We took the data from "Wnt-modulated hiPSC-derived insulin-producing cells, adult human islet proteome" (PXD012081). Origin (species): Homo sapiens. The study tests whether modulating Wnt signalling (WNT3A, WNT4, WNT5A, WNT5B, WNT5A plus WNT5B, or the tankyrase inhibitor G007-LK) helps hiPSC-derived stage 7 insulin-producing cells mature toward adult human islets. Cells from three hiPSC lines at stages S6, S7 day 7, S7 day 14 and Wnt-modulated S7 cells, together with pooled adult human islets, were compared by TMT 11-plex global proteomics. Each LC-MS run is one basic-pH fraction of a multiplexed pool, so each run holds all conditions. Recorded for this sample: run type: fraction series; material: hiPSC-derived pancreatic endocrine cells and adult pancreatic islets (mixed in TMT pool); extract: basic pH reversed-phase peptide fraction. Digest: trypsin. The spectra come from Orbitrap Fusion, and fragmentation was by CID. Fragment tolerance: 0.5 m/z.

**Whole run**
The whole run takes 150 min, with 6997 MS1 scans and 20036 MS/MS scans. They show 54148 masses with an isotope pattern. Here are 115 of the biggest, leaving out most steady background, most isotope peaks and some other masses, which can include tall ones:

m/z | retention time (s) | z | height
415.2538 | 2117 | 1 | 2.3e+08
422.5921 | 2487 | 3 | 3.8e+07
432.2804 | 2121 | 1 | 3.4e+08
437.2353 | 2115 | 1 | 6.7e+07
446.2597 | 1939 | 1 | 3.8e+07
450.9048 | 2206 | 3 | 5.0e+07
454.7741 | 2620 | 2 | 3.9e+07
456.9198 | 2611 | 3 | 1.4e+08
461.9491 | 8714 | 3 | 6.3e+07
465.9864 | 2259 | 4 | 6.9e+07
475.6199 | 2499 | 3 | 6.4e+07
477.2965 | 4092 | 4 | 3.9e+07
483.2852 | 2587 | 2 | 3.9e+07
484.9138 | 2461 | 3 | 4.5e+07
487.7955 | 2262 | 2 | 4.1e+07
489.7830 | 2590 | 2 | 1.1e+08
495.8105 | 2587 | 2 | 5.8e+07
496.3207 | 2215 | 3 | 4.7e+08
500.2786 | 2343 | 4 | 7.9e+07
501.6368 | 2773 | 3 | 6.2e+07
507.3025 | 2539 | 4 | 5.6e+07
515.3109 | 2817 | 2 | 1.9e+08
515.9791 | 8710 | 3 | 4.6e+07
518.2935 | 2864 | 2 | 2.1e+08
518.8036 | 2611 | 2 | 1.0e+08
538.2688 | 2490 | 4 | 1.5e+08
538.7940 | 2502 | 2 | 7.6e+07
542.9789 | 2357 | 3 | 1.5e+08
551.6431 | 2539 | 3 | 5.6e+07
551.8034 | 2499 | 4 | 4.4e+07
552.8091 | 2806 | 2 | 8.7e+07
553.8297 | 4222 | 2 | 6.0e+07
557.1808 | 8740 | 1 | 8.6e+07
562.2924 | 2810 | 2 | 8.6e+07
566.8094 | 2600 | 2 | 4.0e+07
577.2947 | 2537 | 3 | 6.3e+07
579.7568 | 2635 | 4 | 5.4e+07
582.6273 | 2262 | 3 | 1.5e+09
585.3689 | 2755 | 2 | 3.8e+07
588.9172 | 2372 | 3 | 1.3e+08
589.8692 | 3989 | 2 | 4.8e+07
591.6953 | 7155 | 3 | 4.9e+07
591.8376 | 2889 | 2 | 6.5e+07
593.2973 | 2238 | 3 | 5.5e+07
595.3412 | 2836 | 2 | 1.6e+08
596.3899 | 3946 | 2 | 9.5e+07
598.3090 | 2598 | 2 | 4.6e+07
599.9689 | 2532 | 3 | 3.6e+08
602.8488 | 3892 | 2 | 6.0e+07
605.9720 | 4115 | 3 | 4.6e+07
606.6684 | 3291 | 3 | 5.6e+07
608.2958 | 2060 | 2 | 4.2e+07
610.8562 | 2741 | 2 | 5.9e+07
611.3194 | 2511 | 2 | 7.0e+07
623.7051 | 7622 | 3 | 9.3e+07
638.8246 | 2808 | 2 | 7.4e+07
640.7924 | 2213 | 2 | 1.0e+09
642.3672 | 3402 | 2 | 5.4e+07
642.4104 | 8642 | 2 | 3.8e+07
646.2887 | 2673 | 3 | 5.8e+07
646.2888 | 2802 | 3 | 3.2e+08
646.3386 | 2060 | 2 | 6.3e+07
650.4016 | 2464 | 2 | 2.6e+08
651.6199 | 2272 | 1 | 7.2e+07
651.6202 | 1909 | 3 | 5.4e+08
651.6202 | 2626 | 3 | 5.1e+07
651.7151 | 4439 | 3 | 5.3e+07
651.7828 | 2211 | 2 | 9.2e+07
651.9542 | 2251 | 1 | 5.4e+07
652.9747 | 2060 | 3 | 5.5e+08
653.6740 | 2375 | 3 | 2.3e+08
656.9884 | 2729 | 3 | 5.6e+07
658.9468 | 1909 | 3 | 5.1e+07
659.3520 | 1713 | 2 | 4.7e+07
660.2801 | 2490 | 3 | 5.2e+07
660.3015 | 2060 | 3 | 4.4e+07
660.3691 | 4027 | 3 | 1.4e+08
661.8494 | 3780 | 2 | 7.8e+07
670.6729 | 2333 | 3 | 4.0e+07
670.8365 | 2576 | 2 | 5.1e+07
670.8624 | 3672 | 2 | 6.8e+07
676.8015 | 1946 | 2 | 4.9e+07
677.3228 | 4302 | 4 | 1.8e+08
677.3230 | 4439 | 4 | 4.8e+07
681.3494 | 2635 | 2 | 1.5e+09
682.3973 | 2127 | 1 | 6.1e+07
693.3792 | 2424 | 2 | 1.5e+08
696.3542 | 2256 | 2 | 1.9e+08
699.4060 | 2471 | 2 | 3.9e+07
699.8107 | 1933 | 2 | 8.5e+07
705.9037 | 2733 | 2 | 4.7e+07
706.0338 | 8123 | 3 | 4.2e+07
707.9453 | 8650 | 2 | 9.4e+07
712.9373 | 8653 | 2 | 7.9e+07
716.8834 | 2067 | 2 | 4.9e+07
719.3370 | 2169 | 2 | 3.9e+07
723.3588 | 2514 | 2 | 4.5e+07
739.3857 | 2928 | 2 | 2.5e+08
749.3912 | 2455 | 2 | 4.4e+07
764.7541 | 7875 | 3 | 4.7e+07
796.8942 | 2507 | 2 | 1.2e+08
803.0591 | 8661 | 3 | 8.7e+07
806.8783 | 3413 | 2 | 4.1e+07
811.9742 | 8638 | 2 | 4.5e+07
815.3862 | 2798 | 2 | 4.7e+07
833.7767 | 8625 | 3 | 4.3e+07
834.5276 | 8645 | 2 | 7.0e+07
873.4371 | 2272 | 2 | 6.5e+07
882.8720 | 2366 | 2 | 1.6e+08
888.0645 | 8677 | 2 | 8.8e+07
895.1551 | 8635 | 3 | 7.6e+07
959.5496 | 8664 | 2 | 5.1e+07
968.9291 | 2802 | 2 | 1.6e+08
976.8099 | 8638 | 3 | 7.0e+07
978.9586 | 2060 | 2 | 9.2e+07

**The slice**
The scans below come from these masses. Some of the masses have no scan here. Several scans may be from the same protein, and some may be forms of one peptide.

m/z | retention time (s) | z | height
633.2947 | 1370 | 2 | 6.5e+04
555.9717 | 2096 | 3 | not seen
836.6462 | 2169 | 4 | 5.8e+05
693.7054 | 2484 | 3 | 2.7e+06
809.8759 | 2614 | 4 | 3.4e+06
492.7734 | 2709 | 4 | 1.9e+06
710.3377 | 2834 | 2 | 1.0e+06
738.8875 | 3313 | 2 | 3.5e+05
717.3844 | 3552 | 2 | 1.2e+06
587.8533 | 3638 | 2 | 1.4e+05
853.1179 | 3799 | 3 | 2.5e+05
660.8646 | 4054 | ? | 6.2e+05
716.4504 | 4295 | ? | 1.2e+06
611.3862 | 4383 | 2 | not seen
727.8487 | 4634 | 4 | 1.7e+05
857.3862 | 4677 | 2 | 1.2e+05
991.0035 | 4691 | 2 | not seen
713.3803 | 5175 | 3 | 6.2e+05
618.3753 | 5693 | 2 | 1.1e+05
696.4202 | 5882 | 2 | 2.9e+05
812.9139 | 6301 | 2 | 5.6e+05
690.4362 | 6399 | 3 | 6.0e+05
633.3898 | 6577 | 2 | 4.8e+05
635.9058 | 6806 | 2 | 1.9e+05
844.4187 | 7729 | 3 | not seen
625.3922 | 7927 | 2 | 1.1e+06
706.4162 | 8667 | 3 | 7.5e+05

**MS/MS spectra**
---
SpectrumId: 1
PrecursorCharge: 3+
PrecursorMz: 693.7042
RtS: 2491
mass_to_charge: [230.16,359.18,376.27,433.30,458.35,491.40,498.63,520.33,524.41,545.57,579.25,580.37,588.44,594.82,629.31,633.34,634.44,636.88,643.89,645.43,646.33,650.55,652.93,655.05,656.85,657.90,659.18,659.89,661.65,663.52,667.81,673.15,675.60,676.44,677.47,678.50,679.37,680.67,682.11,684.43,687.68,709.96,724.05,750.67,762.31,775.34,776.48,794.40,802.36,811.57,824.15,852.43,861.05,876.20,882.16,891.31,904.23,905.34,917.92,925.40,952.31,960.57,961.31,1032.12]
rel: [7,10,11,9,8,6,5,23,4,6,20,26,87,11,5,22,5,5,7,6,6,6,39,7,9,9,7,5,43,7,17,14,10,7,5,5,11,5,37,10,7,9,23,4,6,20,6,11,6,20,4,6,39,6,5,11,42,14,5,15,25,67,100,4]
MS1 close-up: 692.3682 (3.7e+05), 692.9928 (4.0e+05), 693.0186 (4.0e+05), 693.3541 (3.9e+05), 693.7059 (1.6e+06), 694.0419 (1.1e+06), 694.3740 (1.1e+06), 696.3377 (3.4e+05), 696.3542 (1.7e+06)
Putative IDs:
- [TMT6plex]-EVSTEEQREEISGK[TMT6plex], probability 99%
Fragment matches: {"359.18": "b1", "376.27": "y1", "433.30": "y2", "458.35": "b2", "520.33": "y3", "524.41": "y7^2", "579.25": "y8-H2O^2", "588.44": "y8^2", "594.82": "b8^2", "633.34": "y4", "634.44": "y4 13C", "652.93": "y9^2", "659.18": "b9^2", "724.05": "b10^2", "762.31": "y5", "775.34": "b5", "776.48": "b5 13C", "811.57": "y12^2", "861.05": "y13^2", "891.31": "y6", "904.23": "b6", "905.34": "b6 13C"}

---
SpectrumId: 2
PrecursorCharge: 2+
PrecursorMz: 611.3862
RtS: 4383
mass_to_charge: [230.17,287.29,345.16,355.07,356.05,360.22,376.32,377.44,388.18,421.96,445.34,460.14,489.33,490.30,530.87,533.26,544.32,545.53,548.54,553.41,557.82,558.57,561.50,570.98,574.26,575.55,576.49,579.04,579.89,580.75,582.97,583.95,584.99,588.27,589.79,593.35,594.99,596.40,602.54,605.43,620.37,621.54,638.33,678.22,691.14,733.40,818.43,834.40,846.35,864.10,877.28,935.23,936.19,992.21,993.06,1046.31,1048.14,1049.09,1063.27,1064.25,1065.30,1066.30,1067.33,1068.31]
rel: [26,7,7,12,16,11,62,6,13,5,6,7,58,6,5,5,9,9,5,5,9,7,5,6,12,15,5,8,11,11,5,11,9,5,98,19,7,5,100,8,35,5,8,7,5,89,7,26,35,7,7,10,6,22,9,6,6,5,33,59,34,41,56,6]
Putative IDs:
- [TMT6plex]-GTTLMIK[TMT6plex], probability 99%
Fragment matches: {"287.29": "b1", "360.22": "a2", "376.32": "y1", "377.44": "y1 13C", "388.18": "b2", "489.33": "y2 or b3", "574.26": "a4", "602.54": "precursor-H2O^2", "620.37": "y3", "621.54": "y3 13C", "733.40": "y4 or b5", "818.43": "a6", "834.40": "y5", "846.35": "b6"}

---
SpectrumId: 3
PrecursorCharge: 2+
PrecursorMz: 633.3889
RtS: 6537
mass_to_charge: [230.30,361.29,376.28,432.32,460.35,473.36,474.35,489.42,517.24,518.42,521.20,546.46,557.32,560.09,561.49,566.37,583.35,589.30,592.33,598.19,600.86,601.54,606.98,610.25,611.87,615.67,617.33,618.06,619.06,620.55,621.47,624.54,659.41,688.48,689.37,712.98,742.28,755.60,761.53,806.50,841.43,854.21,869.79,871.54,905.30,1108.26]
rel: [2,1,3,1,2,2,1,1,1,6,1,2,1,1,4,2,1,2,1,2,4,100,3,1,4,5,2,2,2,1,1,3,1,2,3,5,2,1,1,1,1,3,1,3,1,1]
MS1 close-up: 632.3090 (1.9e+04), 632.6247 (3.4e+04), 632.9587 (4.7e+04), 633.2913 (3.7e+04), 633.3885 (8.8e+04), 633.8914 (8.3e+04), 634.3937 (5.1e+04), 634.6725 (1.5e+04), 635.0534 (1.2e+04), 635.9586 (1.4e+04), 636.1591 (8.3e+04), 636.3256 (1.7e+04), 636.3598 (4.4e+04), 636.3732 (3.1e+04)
Putative IDs:
- [TMT6plex]-MVM[Oxidation]LGLK[TMT6plex], probability 90%
Fragment matches: {"376.28": "y1", "546.46": "y3", "624.54": "precursor-H2O^2"}

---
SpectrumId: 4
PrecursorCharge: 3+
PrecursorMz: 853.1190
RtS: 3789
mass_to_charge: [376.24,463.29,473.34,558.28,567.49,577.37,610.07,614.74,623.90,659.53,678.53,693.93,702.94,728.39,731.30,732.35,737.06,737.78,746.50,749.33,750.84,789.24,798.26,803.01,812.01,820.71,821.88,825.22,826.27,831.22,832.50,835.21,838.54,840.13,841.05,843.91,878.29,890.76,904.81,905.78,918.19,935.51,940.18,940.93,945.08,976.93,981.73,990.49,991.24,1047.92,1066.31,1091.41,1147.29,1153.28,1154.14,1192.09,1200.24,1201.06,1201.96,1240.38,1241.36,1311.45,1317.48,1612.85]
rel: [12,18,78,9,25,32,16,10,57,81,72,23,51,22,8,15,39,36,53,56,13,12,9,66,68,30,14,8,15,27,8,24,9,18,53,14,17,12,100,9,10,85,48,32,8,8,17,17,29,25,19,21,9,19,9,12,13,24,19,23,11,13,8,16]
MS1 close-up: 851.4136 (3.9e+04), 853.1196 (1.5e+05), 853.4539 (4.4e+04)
Putative IDs:
- [TMT6plex]-GK[TMT6plex]GEDSTLASSMGEATNSK[TMT6plex], probability 99%
Fragment matches: {"376.24": "y1", "463.29": "y2", "473.34": "b5^2", "567.49": "b7^2", "577.37": "y3", "623.90": "b8^2", "659.53": "b9^2", "678.53": "y4", "693.93": "b10-H2O^2", "702.94": "b10^2", "731.30": "y5-H2O", "732.35": "y5-NH3", "746.50": "b11^2", "749.33": "y5", "803.01": "b12-H2O^2", "812.01": "b12^2", "878.29": "y6", "904.81": "b14^2", "935.51": "y7", "940.93": "b15^2", "991.24": "b16^2", "1047.92": "b17^2", "1066.31": "y8", "1091.41": "b18^2", "1317.48": "b9", "1612.85": "y14"}

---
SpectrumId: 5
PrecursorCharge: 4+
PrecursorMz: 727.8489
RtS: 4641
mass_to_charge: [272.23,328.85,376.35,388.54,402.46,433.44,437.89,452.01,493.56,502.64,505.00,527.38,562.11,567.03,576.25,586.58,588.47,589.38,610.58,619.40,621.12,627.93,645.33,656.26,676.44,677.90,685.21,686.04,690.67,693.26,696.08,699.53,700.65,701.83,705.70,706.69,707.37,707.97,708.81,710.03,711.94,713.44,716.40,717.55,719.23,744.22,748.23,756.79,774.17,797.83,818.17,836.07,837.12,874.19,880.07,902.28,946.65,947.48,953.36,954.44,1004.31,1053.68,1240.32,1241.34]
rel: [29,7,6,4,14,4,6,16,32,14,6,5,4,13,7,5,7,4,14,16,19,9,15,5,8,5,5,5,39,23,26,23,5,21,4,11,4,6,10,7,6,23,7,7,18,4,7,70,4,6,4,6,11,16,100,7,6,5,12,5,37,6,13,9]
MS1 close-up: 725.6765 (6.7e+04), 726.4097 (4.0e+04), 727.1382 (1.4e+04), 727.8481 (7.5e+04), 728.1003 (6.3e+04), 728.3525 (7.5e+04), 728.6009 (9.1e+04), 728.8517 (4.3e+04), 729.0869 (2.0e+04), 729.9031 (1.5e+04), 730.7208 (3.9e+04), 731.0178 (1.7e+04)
Putative IDs:
- [TMT6plex]-C[Carbamidomethyl]HEFVTFSC[Carbamidomethyl]PGADK[TMT6plex]GPASDDPR, probability 99%
Fragment matches: {"272.23": "y2", "328.85": "b3^2", "402.46": "b4^2", "452.01": "b5^2", "502.64": "b6^2", "527.38": "b2", "619.40": "b8^2", "656.26": "b3", "699.53": "b9^2 or y12-NH3^2", "707.97": "y12^2", "756.79": "y13^2", "880.07": "y15^2", "902.28": "b5", "953.36": "y16^2", "1004.31": "y17^2", "1053.68": "y18^2"}

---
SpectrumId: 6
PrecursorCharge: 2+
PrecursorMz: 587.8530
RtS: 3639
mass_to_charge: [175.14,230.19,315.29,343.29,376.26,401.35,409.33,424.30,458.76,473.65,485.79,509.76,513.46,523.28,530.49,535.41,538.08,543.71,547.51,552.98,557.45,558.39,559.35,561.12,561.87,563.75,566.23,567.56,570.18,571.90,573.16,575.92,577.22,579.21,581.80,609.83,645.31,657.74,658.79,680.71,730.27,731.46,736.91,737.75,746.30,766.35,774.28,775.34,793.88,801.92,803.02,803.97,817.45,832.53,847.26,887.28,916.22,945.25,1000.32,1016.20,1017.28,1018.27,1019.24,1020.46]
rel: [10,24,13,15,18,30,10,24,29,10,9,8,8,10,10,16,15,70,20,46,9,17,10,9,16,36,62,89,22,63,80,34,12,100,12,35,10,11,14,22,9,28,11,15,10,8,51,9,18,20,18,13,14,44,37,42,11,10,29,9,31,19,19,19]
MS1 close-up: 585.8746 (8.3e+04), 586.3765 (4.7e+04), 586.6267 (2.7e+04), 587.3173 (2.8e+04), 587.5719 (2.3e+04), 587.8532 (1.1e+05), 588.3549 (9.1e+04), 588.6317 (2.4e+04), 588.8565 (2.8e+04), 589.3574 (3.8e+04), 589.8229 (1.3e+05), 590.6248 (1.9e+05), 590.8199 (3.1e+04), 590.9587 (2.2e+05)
Putative IDs:
- [TMT6plex]-LTNSEIIR, probability 99%
Fragment matches: {"175.14": "y1", "315.29": "a1", "343.29": "b1", "401.35": "y3", "513.46": "y4-NH3", "530.49": "y4 or a3", "558.39": "b3", "579.21": "precursor-H2O^2", "645.31": "b4", "731.46": "y6", "774.28": "b5", "775.34": "b5 13C", "832.53": "y7", "887.28": "b6"}

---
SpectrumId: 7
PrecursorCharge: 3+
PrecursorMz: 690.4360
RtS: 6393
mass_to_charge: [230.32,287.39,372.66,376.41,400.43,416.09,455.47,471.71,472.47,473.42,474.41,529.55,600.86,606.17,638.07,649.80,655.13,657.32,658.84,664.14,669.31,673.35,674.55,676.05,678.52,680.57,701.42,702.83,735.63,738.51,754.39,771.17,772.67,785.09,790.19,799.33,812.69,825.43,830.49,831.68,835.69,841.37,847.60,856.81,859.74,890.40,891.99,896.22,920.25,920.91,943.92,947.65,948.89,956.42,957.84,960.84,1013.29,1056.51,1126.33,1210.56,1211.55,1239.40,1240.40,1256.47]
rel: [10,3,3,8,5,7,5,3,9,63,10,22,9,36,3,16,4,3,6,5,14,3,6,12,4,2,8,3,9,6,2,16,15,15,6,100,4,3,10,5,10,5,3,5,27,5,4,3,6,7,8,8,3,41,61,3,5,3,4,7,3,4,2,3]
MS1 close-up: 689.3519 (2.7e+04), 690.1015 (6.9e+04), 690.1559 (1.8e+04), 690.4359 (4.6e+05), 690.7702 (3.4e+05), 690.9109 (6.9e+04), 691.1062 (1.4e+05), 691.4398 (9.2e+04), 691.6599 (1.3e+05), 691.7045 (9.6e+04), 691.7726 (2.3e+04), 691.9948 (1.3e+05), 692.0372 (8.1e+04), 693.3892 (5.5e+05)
Putative IDs:
- [TMT6plex]-GLEATASPGLLK[TMT6plex]PK[TMT6plex], probability 99%
Fragment matches: {"287.39": "b1", "376.41": "y1", "400.43": "b2", "416.09": "y3^2", "455.47": "y2-H2O", "472.47": "y4^2", "473.42": "y2", "474.41": "y2 13C", "529.55": "b3", "606.17": "y7^2", "649.80": "y8^2", "676.05": "y9-H2O^2", "701.42": "b5", "735.63": "y10^2", "771.17": "y11^2", "772.67": "b6", "799.33": "b12^2", "812.69": "y3-H2O", "830.49": "y3", "831.68": "y3 13C", "835.69": "y12^2", "847.60": "b13^2", "859.74": "b7", "943.92": "y4", "956.42": "b8"}

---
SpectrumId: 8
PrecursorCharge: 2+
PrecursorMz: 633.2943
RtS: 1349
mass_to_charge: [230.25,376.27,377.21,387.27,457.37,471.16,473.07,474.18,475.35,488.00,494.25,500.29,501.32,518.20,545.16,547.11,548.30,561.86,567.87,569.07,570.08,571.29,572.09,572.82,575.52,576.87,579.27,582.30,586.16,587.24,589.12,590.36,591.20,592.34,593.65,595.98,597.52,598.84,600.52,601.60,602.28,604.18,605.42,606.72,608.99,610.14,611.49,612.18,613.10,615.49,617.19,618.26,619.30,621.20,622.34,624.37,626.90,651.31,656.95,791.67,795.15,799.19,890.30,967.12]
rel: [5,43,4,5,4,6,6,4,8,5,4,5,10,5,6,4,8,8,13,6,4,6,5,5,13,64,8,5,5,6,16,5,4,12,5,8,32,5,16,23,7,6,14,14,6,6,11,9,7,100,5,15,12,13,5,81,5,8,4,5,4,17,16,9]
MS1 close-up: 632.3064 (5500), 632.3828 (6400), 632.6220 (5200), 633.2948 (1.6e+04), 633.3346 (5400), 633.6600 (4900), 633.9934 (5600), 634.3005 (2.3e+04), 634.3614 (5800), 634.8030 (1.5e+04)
Putative IDs:
- [Acetyl]-AGQGDC[Carbamidomethyl]C[Carbamidomethyl]VK[TMT6plex], probability 99%
Fragment matches: {"376.27": "y1", "377.21": "y1 13C", "457.37": "y2-H2O", "471.16": "b5", "475.35": "y2", "567.87": "y8-H2O^2", "576.87": "y8^2", "618.26": "y3-NH3", "624.37": "precursor-H2O^2", "890.30": "b8"}

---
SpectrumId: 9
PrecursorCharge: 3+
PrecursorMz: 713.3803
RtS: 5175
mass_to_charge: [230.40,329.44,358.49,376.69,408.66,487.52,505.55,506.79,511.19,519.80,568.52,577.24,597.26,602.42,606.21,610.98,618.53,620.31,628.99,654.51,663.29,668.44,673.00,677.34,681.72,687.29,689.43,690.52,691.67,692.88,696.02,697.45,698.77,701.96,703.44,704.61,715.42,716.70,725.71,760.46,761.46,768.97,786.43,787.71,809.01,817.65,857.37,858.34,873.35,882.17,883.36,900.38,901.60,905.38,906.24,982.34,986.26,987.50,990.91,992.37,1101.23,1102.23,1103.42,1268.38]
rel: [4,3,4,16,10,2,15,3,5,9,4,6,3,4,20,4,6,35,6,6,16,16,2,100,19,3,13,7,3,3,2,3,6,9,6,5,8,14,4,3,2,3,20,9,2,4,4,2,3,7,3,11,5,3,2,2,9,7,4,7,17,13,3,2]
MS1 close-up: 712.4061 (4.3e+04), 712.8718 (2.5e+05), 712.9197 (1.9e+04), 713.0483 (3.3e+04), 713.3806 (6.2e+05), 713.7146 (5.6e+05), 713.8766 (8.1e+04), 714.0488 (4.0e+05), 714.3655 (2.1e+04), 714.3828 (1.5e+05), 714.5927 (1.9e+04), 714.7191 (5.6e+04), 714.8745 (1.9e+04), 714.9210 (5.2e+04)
Putative IDs:
- [TMT6plex]-VSWSPAEDHNAPIEK[TMT6plex], probability 99%
Fragment matches: {"505.55": "y2", "602.42": "b3", "618.53": "y3", "689.43": "b4", "690.52": "b4 13C", "697.45": "y4-H2O", "715.42": "y4", "716.70": "y11-H2O^2 or y11-NH3^2", "768.97": "y12^2", "786.43": "y5 or b5", "817.65": "b13^2", "857.37": "b6", "858.34": "b6 13C", "900.38": "y6", "905.38": "y14^2", "986.26": "b7"}

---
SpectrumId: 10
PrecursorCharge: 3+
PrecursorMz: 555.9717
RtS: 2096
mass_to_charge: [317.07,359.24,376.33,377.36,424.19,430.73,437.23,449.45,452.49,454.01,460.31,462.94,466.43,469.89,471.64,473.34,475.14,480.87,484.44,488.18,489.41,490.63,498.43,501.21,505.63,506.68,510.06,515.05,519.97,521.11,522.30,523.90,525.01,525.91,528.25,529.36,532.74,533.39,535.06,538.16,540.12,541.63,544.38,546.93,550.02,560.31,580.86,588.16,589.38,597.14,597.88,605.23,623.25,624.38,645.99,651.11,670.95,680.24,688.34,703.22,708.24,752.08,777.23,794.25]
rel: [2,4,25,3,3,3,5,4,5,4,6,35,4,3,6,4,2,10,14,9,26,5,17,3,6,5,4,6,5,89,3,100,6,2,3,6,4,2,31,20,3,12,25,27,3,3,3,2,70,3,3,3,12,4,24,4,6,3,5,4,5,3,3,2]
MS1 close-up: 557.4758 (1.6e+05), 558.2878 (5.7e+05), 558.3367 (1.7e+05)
Putative IDs:
- [TMT6plex]-NC[Carbamidomethyl]QASTSQALK[TMT6plex], probability 90%
Fragment matches: {"376.33": "y1", "377.36": "y1 13C", "480.87": "b7-H2O^2", "489.41": "y2", "560.31": "y3", "589.38": "b9^2", "645.99": "b10^2"}

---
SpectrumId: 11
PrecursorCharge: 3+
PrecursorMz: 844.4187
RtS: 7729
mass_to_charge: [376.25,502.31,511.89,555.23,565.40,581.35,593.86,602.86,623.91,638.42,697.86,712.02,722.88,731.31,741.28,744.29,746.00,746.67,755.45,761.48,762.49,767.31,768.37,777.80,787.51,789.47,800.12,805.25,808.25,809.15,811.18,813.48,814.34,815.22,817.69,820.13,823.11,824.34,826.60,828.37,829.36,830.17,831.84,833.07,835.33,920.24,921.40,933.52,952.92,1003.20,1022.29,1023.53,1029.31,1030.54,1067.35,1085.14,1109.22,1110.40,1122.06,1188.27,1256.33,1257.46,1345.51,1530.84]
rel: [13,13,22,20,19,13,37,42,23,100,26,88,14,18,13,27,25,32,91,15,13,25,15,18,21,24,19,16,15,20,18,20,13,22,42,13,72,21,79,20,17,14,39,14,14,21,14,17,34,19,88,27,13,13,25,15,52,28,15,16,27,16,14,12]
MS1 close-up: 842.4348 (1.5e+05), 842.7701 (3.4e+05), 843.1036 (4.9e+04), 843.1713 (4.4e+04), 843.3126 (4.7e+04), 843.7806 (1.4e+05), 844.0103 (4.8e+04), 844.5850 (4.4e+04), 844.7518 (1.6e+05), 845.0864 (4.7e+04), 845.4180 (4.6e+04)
Putative IDs:
- [TMT6plex]-THLYVC[Carbamidomethyl]GSGAFSPVC[Carbamidomethyl]TYLNR, probability 99%
Fragment matches: {"502.31": "b6^2", "555.23": "y9^2", "581.35": "b3", "602.86": "b9^2", "638.42": "b10^2", "712.02": "b11^2", "744.29": "b4", "755.45": "b12^2", "808.25": "y6-H2O", "809.15": "y6-NH3", "933.52": "b15^2", "1003.20": "b6", "1022.29": "y8", "1109.22": "y9", "1110.40": "y9 13C", "1122.06": "b18^2", "1256.33": "y10", "1257.46": "y10 13C"}

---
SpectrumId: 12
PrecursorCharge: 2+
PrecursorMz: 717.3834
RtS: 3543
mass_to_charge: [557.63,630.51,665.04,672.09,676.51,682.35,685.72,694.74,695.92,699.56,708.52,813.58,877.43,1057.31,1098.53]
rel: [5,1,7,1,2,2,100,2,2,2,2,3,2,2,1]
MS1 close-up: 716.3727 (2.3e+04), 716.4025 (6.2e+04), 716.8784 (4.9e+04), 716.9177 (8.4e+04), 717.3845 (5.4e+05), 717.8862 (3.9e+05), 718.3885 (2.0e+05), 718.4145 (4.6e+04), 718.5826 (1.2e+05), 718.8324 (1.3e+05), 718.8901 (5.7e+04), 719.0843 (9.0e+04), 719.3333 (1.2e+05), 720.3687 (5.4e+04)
Putative IDs:
- [TMT6plex]-M[Oxidation]GGGSIEVSVPR, probability 60%
- something unlisted, probability 40%
Fragment matches: {"708.52": "precursor-H2O^2", "877.43": "b7"}

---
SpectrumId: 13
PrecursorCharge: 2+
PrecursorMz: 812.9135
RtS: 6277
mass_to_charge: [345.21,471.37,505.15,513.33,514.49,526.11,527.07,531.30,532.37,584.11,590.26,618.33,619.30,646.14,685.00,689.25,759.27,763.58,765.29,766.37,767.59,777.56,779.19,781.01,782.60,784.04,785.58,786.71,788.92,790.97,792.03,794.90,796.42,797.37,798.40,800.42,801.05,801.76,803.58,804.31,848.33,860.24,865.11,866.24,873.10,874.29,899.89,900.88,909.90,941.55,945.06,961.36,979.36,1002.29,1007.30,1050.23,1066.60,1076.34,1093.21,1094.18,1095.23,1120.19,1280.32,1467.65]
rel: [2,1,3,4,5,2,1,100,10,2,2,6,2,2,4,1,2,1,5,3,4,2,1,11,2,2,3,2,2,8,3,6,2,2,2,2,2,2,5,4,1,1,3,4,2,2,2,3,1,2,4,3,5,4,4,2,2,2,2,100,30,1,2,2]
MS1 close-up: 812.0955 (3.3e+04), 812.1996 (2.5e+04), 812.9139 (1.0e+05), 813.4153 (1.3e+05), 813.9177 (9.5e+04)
Putative IDs:
- [TMT6plex]-DC[Carbamidomethyl]IFTIDPSTAR, probability 99%
Fragment matches: {"505.15": "b2", "531.30": "y5", "532.37": "y5 13C", "618.33": "b3", "619.30": "b3 13C", "759.27": "y7", "765.29": "b4", "766.37": "b4 13C", "866.24": "b5", "961.36": "b6-H2O", "979.36": "b6", "1007.30": "y9", "1094.18": "b7", "1095.23": "b7 13C"}

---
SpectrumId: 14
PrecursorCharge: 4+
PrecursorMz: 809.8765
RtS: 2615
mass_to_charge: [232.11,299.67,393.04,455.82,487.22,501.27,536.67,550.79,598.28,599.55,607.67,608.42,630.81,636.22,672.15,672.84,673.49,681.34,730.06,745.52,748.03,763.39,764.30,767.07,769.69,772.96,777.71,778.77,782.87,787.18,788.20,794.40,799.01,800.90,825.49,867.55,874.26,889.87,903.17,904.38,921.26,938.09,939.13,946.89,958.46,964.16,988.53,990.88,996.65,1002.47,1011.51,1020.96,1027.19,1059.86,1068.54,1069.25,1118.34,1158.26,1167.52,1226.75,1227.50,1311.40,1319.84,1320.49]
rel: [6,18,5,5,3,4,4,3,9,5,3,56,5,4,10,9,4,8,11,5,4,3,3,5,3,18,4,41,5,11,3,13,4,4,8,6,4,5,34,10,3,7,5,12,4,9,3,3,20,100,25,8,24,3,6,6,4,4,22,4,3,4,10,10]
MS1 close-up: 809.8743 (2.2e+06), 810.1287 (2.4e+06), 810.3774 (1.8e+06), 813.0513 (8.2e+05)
Putative IDs:
- [TMT6plex]-RPDGEGC[Carbamidomethyl]VDENEC[Carbamidomethyl]QTK[TMT6plex]PGIC[Carbamidomethyl]EN[Deamidated]GR, probability 95%
Fragment matches: {"232.11": "y2", "299.67": "b3^2", "501.27": "b7^2", "598.28": "b3", "608.42": "b9^2", "630.81": "y9^2", "636.22": "y5", "672.84": "b10^2", "681.34": "y10^2", "730.06": "b11^2", "745.52": "y11^2", "778.77": "b16^3", "794.40": "b12^2", "825.49": "y12^2", "889.87": "y13^2", "903.17": "y8", "946.89": "y14^2", "964.16": "b21^3", "1002.47": "b22^3 or y15-H2O^2", "1011.51": "y15^2", "1069.25": "y16^2", "1167.52": "b16^2", "1320.49": "y21^2"}

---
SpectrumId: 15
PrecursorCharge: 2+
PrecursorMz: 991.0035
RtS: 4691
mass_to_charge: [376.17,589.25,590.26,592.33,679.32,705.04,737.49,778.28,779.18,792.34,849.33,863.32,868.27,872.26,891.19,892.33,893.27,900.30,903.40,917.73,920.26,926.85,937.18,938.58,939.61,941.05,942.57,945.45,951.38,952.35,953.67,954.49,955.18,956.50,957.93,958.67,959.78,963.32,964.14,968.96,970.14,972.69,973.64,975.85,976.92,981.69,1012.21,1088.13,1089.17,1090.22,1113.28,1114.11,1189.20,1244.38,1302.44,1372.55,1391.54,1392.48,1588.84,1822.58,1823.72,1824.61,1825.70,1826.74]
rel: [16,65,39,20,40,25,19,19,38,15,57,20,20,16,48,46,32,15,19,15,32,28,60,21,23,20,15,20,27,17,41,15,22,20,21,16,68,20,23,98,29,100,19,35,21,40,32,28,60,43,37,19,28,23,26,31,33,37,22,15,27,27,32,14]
Putative IDs:
- [TMT6plex]-YSEQMTYGISSEK[TMT6plex], probability 99%
Fragment matches: {"376.17": "y1", "592.33": "y3", "679.32": "y4", "792.34": "y5", "849.33": "y6", "868.27": "b5", "951.38": "b6-H2O", "952.35": "b6-H2O 13C", "981.69": "precursor-H2O^2", "1012.21": "y7", "1113.28": "y8", "1114.11": "y8 13C", "1189.20": "b8", "1244.38": "y9", "1302.44": "b9", "1372.55": "y10"}

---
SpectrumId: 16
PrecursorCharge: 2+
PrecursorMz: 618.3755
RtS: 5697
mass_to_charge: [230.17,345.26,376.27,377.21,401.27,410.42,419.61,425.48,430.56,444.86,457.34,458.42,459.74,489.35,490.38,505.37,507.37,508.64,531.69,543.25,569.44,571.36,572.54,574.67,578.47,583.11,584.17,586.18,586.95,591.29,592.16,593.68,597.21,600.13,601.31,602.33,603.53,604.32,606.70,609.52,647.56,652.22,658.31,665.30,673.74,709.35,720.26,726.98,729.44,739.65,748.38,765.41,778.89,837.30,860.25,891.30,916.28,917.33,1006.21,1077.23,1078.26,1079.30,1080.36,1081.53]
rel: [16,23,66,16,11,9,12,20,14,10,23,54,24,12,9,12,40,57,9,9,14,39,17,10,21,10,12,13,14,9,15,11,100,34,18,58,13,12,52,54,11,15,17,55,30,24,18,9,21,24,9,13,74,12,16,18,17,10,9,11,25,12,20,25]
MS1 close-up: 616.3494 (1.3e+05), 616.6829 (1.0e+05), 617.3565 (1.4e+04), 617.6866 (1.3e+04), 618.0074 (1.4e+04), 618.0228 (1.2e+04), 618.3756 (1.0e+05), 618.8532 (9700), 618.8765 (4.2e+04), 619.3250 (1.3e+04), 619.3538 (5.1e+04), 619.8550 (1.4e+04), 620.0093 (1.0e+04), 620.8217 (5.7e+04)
Putative IDs:
- [TMT6plex]-DLISAMK[TMT6plex], probability 99%
Fragment matches: {"345.26": "b1", "376.27": "y1", "377.21": "y1 13C", "458.42": "b2", "489.35": "y2-H2O", "507.37": "y2", "543.25": "a3", "571.36": "b3", "572.54": "b3 13C", "578.47": "y3", "609.52": "precursor-H2O^2", "658.31": "b4", "665.30": "y4", "729.44": "b5"}

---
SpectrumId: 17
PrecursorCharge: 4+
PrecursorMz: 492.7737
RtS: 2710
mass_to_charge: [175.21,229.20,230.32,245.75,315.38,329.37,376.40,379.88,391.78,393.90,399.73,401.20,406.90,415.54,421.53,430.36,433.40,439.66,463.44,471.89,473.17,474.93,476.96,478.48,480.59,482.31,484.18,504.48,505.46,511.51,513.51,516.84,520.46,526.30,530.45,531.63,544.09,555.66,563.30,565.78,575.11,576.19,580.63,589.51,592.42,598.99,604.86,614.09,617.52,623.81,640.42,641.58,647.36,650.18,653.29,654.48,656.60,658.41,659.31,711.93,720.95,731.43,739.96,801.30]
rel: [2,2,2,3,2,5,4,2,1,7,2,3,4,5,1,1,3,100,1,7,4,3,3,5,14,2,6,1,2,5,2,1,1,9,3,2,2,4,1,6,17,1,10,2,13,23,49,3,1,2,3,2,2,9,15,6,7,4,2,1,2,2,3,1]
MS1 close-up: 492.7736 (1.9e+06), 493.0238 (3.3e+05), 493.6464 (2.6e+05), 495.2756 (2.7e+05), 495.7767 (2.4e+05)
Putative IDs:
- [TMT6plex]-RAAEEGK[TMT6plex]DYPFAR, probability 99%
Fragment matches: {"175.21": "y1", "439.66": "b8^3", "526.30": "b10^3", "575.11": "b11^3", "598.99": "b12^3", "650.18": "b8-NH3^2", "653.29": "y5", "654.48": "y5 13C", "658.41": "b8^2", "720.95": "y10^2", "739.96": "b9^2"}

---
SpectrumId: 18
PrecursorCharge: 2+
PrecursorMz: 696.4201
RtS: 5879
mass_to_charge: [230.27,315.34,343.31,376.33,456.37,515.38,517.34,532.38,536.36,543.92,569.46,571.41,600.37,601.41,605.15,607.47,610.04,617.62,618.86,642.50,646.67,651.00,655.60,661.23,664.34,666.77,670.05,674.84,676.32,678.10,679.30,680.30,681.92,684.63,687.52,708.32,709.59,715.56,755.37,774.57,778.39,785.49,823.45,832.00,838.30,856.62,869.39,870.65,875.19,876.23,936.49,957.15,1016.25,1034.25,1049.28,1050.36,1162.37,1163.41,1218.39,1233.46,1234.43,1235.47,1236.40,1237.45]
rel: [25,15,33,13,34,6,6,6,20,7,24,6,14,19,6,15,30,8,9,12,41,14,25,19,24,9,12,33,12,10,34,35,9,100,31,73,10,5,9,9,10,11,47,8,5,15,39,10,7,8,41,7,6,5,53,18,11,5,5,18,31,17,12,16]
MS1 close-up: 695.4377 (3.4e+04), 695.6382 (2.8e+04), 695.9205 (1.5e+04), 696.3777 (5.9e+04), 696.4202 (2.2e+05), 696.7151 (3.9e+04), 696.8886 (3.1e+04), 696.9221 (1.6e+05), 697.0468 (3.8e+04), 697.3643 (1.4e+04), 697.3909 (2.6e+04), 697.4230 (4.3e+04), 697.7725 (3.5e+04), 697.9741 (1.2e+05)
Putative IDs:
- [TMT6plex]-ILLDTAC[Carbamidomethyl]K[TMT6plex], probability 99%
Fragment matches: {"315.34": "a1", "343.31": "b1", "376.33": "y1", "456.37": "b2", "536.36": "y2", "569.46": "b3", "607.47": "y3", "687.52": "precursor-H2O^2", "708.32": "y4", "785.49": "b5", "823.45": "y5", "856.62": "b6", "936.49": "y6"}

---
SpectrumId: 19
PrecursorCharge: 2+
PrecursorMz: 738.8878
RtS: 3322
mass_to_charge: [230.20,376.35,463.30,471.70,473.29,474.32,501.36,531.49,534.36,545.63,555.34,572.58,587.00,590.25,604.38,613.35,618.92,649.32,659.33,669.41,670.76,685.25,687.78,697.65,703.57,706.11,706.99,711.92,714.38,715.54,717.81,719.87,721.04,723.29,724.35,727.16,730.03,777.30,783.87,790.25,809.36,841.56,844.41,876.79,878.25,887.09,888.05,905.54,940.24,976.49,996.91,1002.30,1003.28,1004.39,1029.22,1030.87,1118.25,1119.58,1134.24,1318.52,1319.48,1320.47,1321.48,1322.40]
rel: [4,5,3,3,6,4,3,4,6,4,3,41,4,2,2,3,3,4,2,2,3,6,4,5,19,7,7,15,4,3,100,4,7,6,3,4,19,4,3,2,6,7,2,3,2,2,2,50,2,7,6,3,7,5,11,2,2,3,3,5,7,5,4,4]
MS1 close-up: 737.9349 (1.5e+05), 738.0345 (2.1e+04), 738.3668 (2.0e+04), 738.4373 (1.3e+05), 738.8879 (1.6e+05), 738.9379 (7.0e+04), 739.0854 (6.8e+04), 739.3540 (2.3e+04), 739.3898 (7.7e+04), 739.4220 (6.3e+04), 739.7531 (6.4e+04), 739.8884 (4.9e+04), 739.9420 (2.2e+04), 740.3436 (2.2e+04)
Putative IDs:
- [TMT6plex]-LC[Carbamidomethyl]SSLDAPQTR, probability 95%
Fragment matches: {"501.36": "y4", "555.34": "y5-NH3", "572.58": "y5", "590.25": "b3", "649.32": "a4", "659.33": "b4-H2O", "669.41": "y6-H2O", "730.03": "precursor-H2O^2", "905.54": "b6", "976.49": "b7"}

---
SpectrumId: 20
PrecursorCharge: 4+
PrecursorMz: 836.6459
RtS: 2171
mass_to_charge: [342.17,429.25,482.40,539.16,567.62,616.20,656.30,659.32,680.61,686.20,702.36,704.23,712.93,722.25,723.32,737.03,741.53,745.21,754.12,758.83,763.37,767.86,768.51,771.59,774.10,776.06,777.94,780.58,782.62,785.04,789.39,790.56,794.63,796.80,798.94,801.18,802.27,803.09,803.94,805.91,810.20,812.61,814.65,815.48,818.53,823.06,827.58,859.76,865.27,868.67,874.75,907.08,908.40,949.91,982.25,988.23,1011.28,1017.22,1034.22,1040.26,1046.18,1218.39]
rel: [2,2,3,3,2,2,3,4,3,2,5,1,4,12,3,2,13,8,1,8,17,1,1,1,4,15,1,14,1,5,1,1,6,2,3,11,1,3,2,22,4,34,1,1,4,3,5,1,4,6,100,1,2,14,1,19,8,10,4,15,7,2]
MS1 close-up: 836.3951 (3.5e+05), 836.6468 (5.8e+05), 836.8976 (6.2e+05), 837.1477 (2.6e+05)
Putative IDs:
- [TMT6plex]-RPGTQGHLGPEK[TMT6plex]EEEESDGEPEDSSTS via the M+1 peak, probability 95%
Fragment matches: {"482.40": "b7^2", "680.61": "b11^2", "722.25": "y7", "723.32": "y7 13C", "741.53": "a5", "812.61": "b18^3", "874.75": "b20^3", "908.40": "y9", "949.91": "b22^3", "988.23": "b14^2", "1017.22": "b24^3", "1040.26": "b25-H2O^3"}

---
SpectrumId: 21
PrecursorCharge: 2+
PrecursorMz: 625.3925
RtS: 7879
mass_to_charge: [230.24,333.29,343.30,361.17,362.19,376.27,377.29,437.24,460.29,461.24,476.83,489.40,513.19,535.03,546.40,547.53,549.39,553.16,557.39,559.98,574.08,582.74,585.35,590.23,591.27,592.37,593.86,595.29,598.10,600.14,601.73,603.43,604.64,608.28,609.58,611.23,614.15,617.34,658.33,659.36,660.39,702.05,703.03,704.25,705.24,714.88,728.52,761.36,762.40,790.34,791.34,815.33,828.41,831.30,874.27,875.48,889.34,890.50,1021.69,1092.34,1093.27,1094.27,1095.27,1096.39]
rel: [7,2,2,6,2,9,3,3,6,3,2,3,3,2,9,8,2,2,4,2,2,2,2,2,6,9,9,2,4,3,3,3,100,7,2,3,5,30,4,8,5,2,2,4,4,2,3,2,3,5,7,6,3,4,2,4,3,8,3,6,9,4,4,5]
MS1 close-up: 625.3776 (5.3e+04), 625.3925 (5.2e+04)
Putative IDs:
- [TMT6plex]-MVMLGLK[TMT6plex], probability 99%
Fragment matches: {"333.29": "a1", "361.17": "b1", "376.27": "y1", "377.29": "y1 13C", "460.29": "b2", "489.40": "y2", "546.40": "y3", "591.27": "b3", "617.34": "precursor-NH3^2", "659.36": "y4", "704.25": "b4", "761.36": "b5", "790.34": "y5"}

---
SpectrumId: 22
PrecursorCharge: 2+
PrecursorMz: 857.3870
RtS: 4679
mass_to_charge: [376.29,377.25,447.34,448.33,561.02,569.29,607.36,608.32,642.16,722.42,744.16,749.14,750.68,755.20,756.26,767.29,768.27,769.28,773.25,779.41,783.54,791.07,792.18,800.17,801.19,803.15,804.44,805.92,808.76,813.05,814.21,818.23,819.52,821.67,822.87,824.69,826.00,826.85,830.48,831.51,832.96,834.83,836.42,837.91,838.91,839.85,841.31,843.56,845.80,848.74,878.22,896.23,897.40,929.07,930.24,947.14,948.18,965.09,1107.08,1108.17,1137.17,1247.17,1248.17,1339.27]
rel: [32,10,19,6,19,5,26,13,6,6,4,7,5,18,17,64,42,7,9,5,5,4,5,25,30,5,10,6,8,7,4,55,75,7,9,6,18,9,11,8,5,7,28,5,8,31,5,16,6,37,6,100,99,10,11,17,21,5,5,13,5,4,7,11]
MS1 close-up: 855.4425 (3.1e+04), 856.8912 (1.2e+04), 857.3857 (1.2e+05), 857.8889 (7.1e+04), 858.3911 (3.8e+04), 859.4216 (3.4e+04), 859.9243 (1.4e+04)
Putative IDs: none found

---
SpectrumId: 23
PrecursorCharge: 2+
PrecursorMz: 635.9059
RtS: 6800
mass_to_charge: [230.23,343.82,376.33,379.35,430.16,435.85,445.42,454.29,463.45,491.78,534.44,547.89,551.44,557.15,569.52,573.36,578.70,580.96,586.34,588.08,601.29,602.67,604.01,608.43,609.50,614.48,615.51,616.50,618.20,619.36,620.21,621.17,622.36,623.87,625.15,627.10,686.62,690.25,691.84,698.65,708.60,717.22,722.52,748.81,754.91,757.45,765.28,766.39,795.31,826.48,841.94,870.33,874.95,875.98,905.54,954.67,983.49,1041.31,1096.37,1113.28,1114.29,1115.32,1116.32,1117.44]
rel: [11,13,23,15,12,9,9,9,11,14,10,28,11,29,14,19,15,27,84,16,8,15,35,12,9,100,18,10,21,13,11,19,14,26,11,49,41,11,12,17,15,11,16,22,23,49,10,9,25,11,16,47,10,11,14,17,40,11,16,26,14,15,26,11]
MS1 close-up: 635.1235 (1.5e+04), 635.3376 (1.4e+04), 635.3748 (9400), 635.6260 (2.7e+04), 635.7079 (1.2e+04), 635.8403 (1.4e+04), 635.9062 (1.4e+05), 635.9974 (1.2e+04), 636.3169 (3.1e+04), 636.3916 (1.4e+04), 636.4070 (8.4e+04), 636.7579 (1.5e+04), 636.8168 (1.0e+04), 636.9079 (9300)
Putative IDs:
- [TMT6plex]-SQQLALLLR, probability 99%
Fragment matches: {"445.42": "b2", "573.36": "b3", "627.10": "precursor-H2O^2", "686.62": "b4", "698.65": "y6", "757.45": "b5", "826.48": "y7", "870.33": "b6", "954.67": "y8", "983.49": "b7"}

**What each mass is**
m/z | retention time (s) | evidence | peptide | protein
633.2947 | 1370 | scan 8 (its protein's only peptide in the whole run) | [Acetyl]-AGQGDC[Carbamidomethyl]C[Carbamidomethyl]VK[TMT6plex] | KIF21B (rests on one peptide)
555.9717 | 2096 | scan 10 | [TMT6plex]-NC[Carbamidomethyl]QASTSQALK[TMT6plex] | RAD54L2
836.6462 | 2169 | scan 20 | [TMT6plex]-RPGTQGHLGPEK[TMT6plex]EEEESDGEPEDSSTS via the M+1 peak | DIS3L2
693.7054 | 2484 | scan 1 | [TMT6plex]-EVSTEEQREEISGK[TMT6plex] | HYOU1
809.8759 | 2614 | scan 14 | [TMT6plex]-RPDGEGC[Carbamidomethyl]VDENEC[Carbamidomethyl]QTK[TMT6plex]PGIC[Carbamidomethyl]EN[Deamidated]GR | FBN1
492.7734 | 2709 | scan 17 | [TMT6plex]-RAAEEGK[TMT6plex]DYPFAR | DMAP1
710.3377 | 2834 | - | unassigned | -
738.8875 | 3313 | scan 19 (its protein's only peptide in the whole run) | [TMT6plex]-LC[Carbamidomethyl]SSLDAPQTR | UNC5C (rests on one peptide)
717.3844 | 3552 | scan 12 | [TMT6plex]-M[Oxidation]GGGSIEVSVPR (uncertain) | FUBP3, if the peptide is right
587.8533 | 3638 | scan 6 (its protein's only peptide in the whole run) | [TMT6plex]-LTNSEIIR | BRINP1 (rests on one peptide)
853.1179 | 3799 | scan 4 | [TMT6plex]-GK[TMT6plex]GEDSTLASSMGEATNSK[TMT6plex] | RAD54L2
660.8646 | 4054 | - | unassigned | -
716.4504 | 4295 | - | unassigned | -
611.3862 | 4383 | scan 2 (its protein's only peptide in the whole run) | [TMT6plex]-GTTLMIK[TMT6plex] | TRAPPC5 (rests on one peptide)
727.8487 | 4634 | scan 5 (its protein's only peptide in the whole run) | [TMT6plex]-C[Carbamidomethyl]HEFVTFSC[Carbamidomethyl]PGADK[TMT6plex]GPASDDPR | PRKCB (rests on one peptide)
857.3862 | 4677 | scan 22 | unassigned | -
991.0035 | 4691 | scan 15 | [TMT6plex]-YSEQMTYGISSEK[TMT6plex] | CHUK
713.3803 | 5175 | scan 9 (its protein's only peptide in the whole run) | [TMT6plex]-VSWSPAEDHNAPIEK[TMT6plex] | L1CAM (rests on one peptide)
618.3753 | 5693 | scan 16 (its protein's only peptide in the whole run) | [TMT6plex]-DLISAMK[TMT6plex] | JADE3 (rests on one peptide)
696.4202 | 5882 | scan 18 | [TMT6plex]-ILLDTAC[Carbamidomethyl]K[TMT6plex] | WDR81
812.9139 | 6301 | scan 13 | [TMT6plex]-DC[Carbamidomethyl]IFTIDPSTAR | DIS3L2
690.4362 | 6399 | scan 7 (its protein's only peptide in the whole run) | [TMT6plex]-GLEATASPGLLK[TMT6plex]PK[TMT6plex] | SALL2 (rests on one peptide)
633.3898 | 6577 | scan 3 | [TMT6plex]-MVM[Oxidation]LGLK[TMT6plex] | VARS1
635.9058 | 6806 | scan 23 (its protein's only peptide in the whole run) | [TMT6plex]-SQQLALLLR | CELSR2 (rests on one peptide)
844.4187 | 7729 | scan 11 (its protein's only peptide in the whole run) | [TMT6plex]-THLYVC[Carbamidomethyl]GSGAFSPVC[Carbamidomethyl]TYLNR | SEMA3C (rests on one peptide)
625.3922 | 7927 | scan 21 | [TMT6plex]-MVMLGLK[TMT6plex] | VARS1
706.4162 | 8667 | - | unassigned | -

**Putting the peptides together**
- Scans 4 and 10: 2 peptides of Helicase ARIP4 (RAD54L2, Q9Y4B4). These scans cover residues 470-480 and 664-682 of its 1467 residues.
- Scans 13 and 20: 2 peptides of DIS3-like exonuclease 2 (DIS3L2, Q8IYB7). These scans cover residues 377-388 and 859-885 of its 885 residues.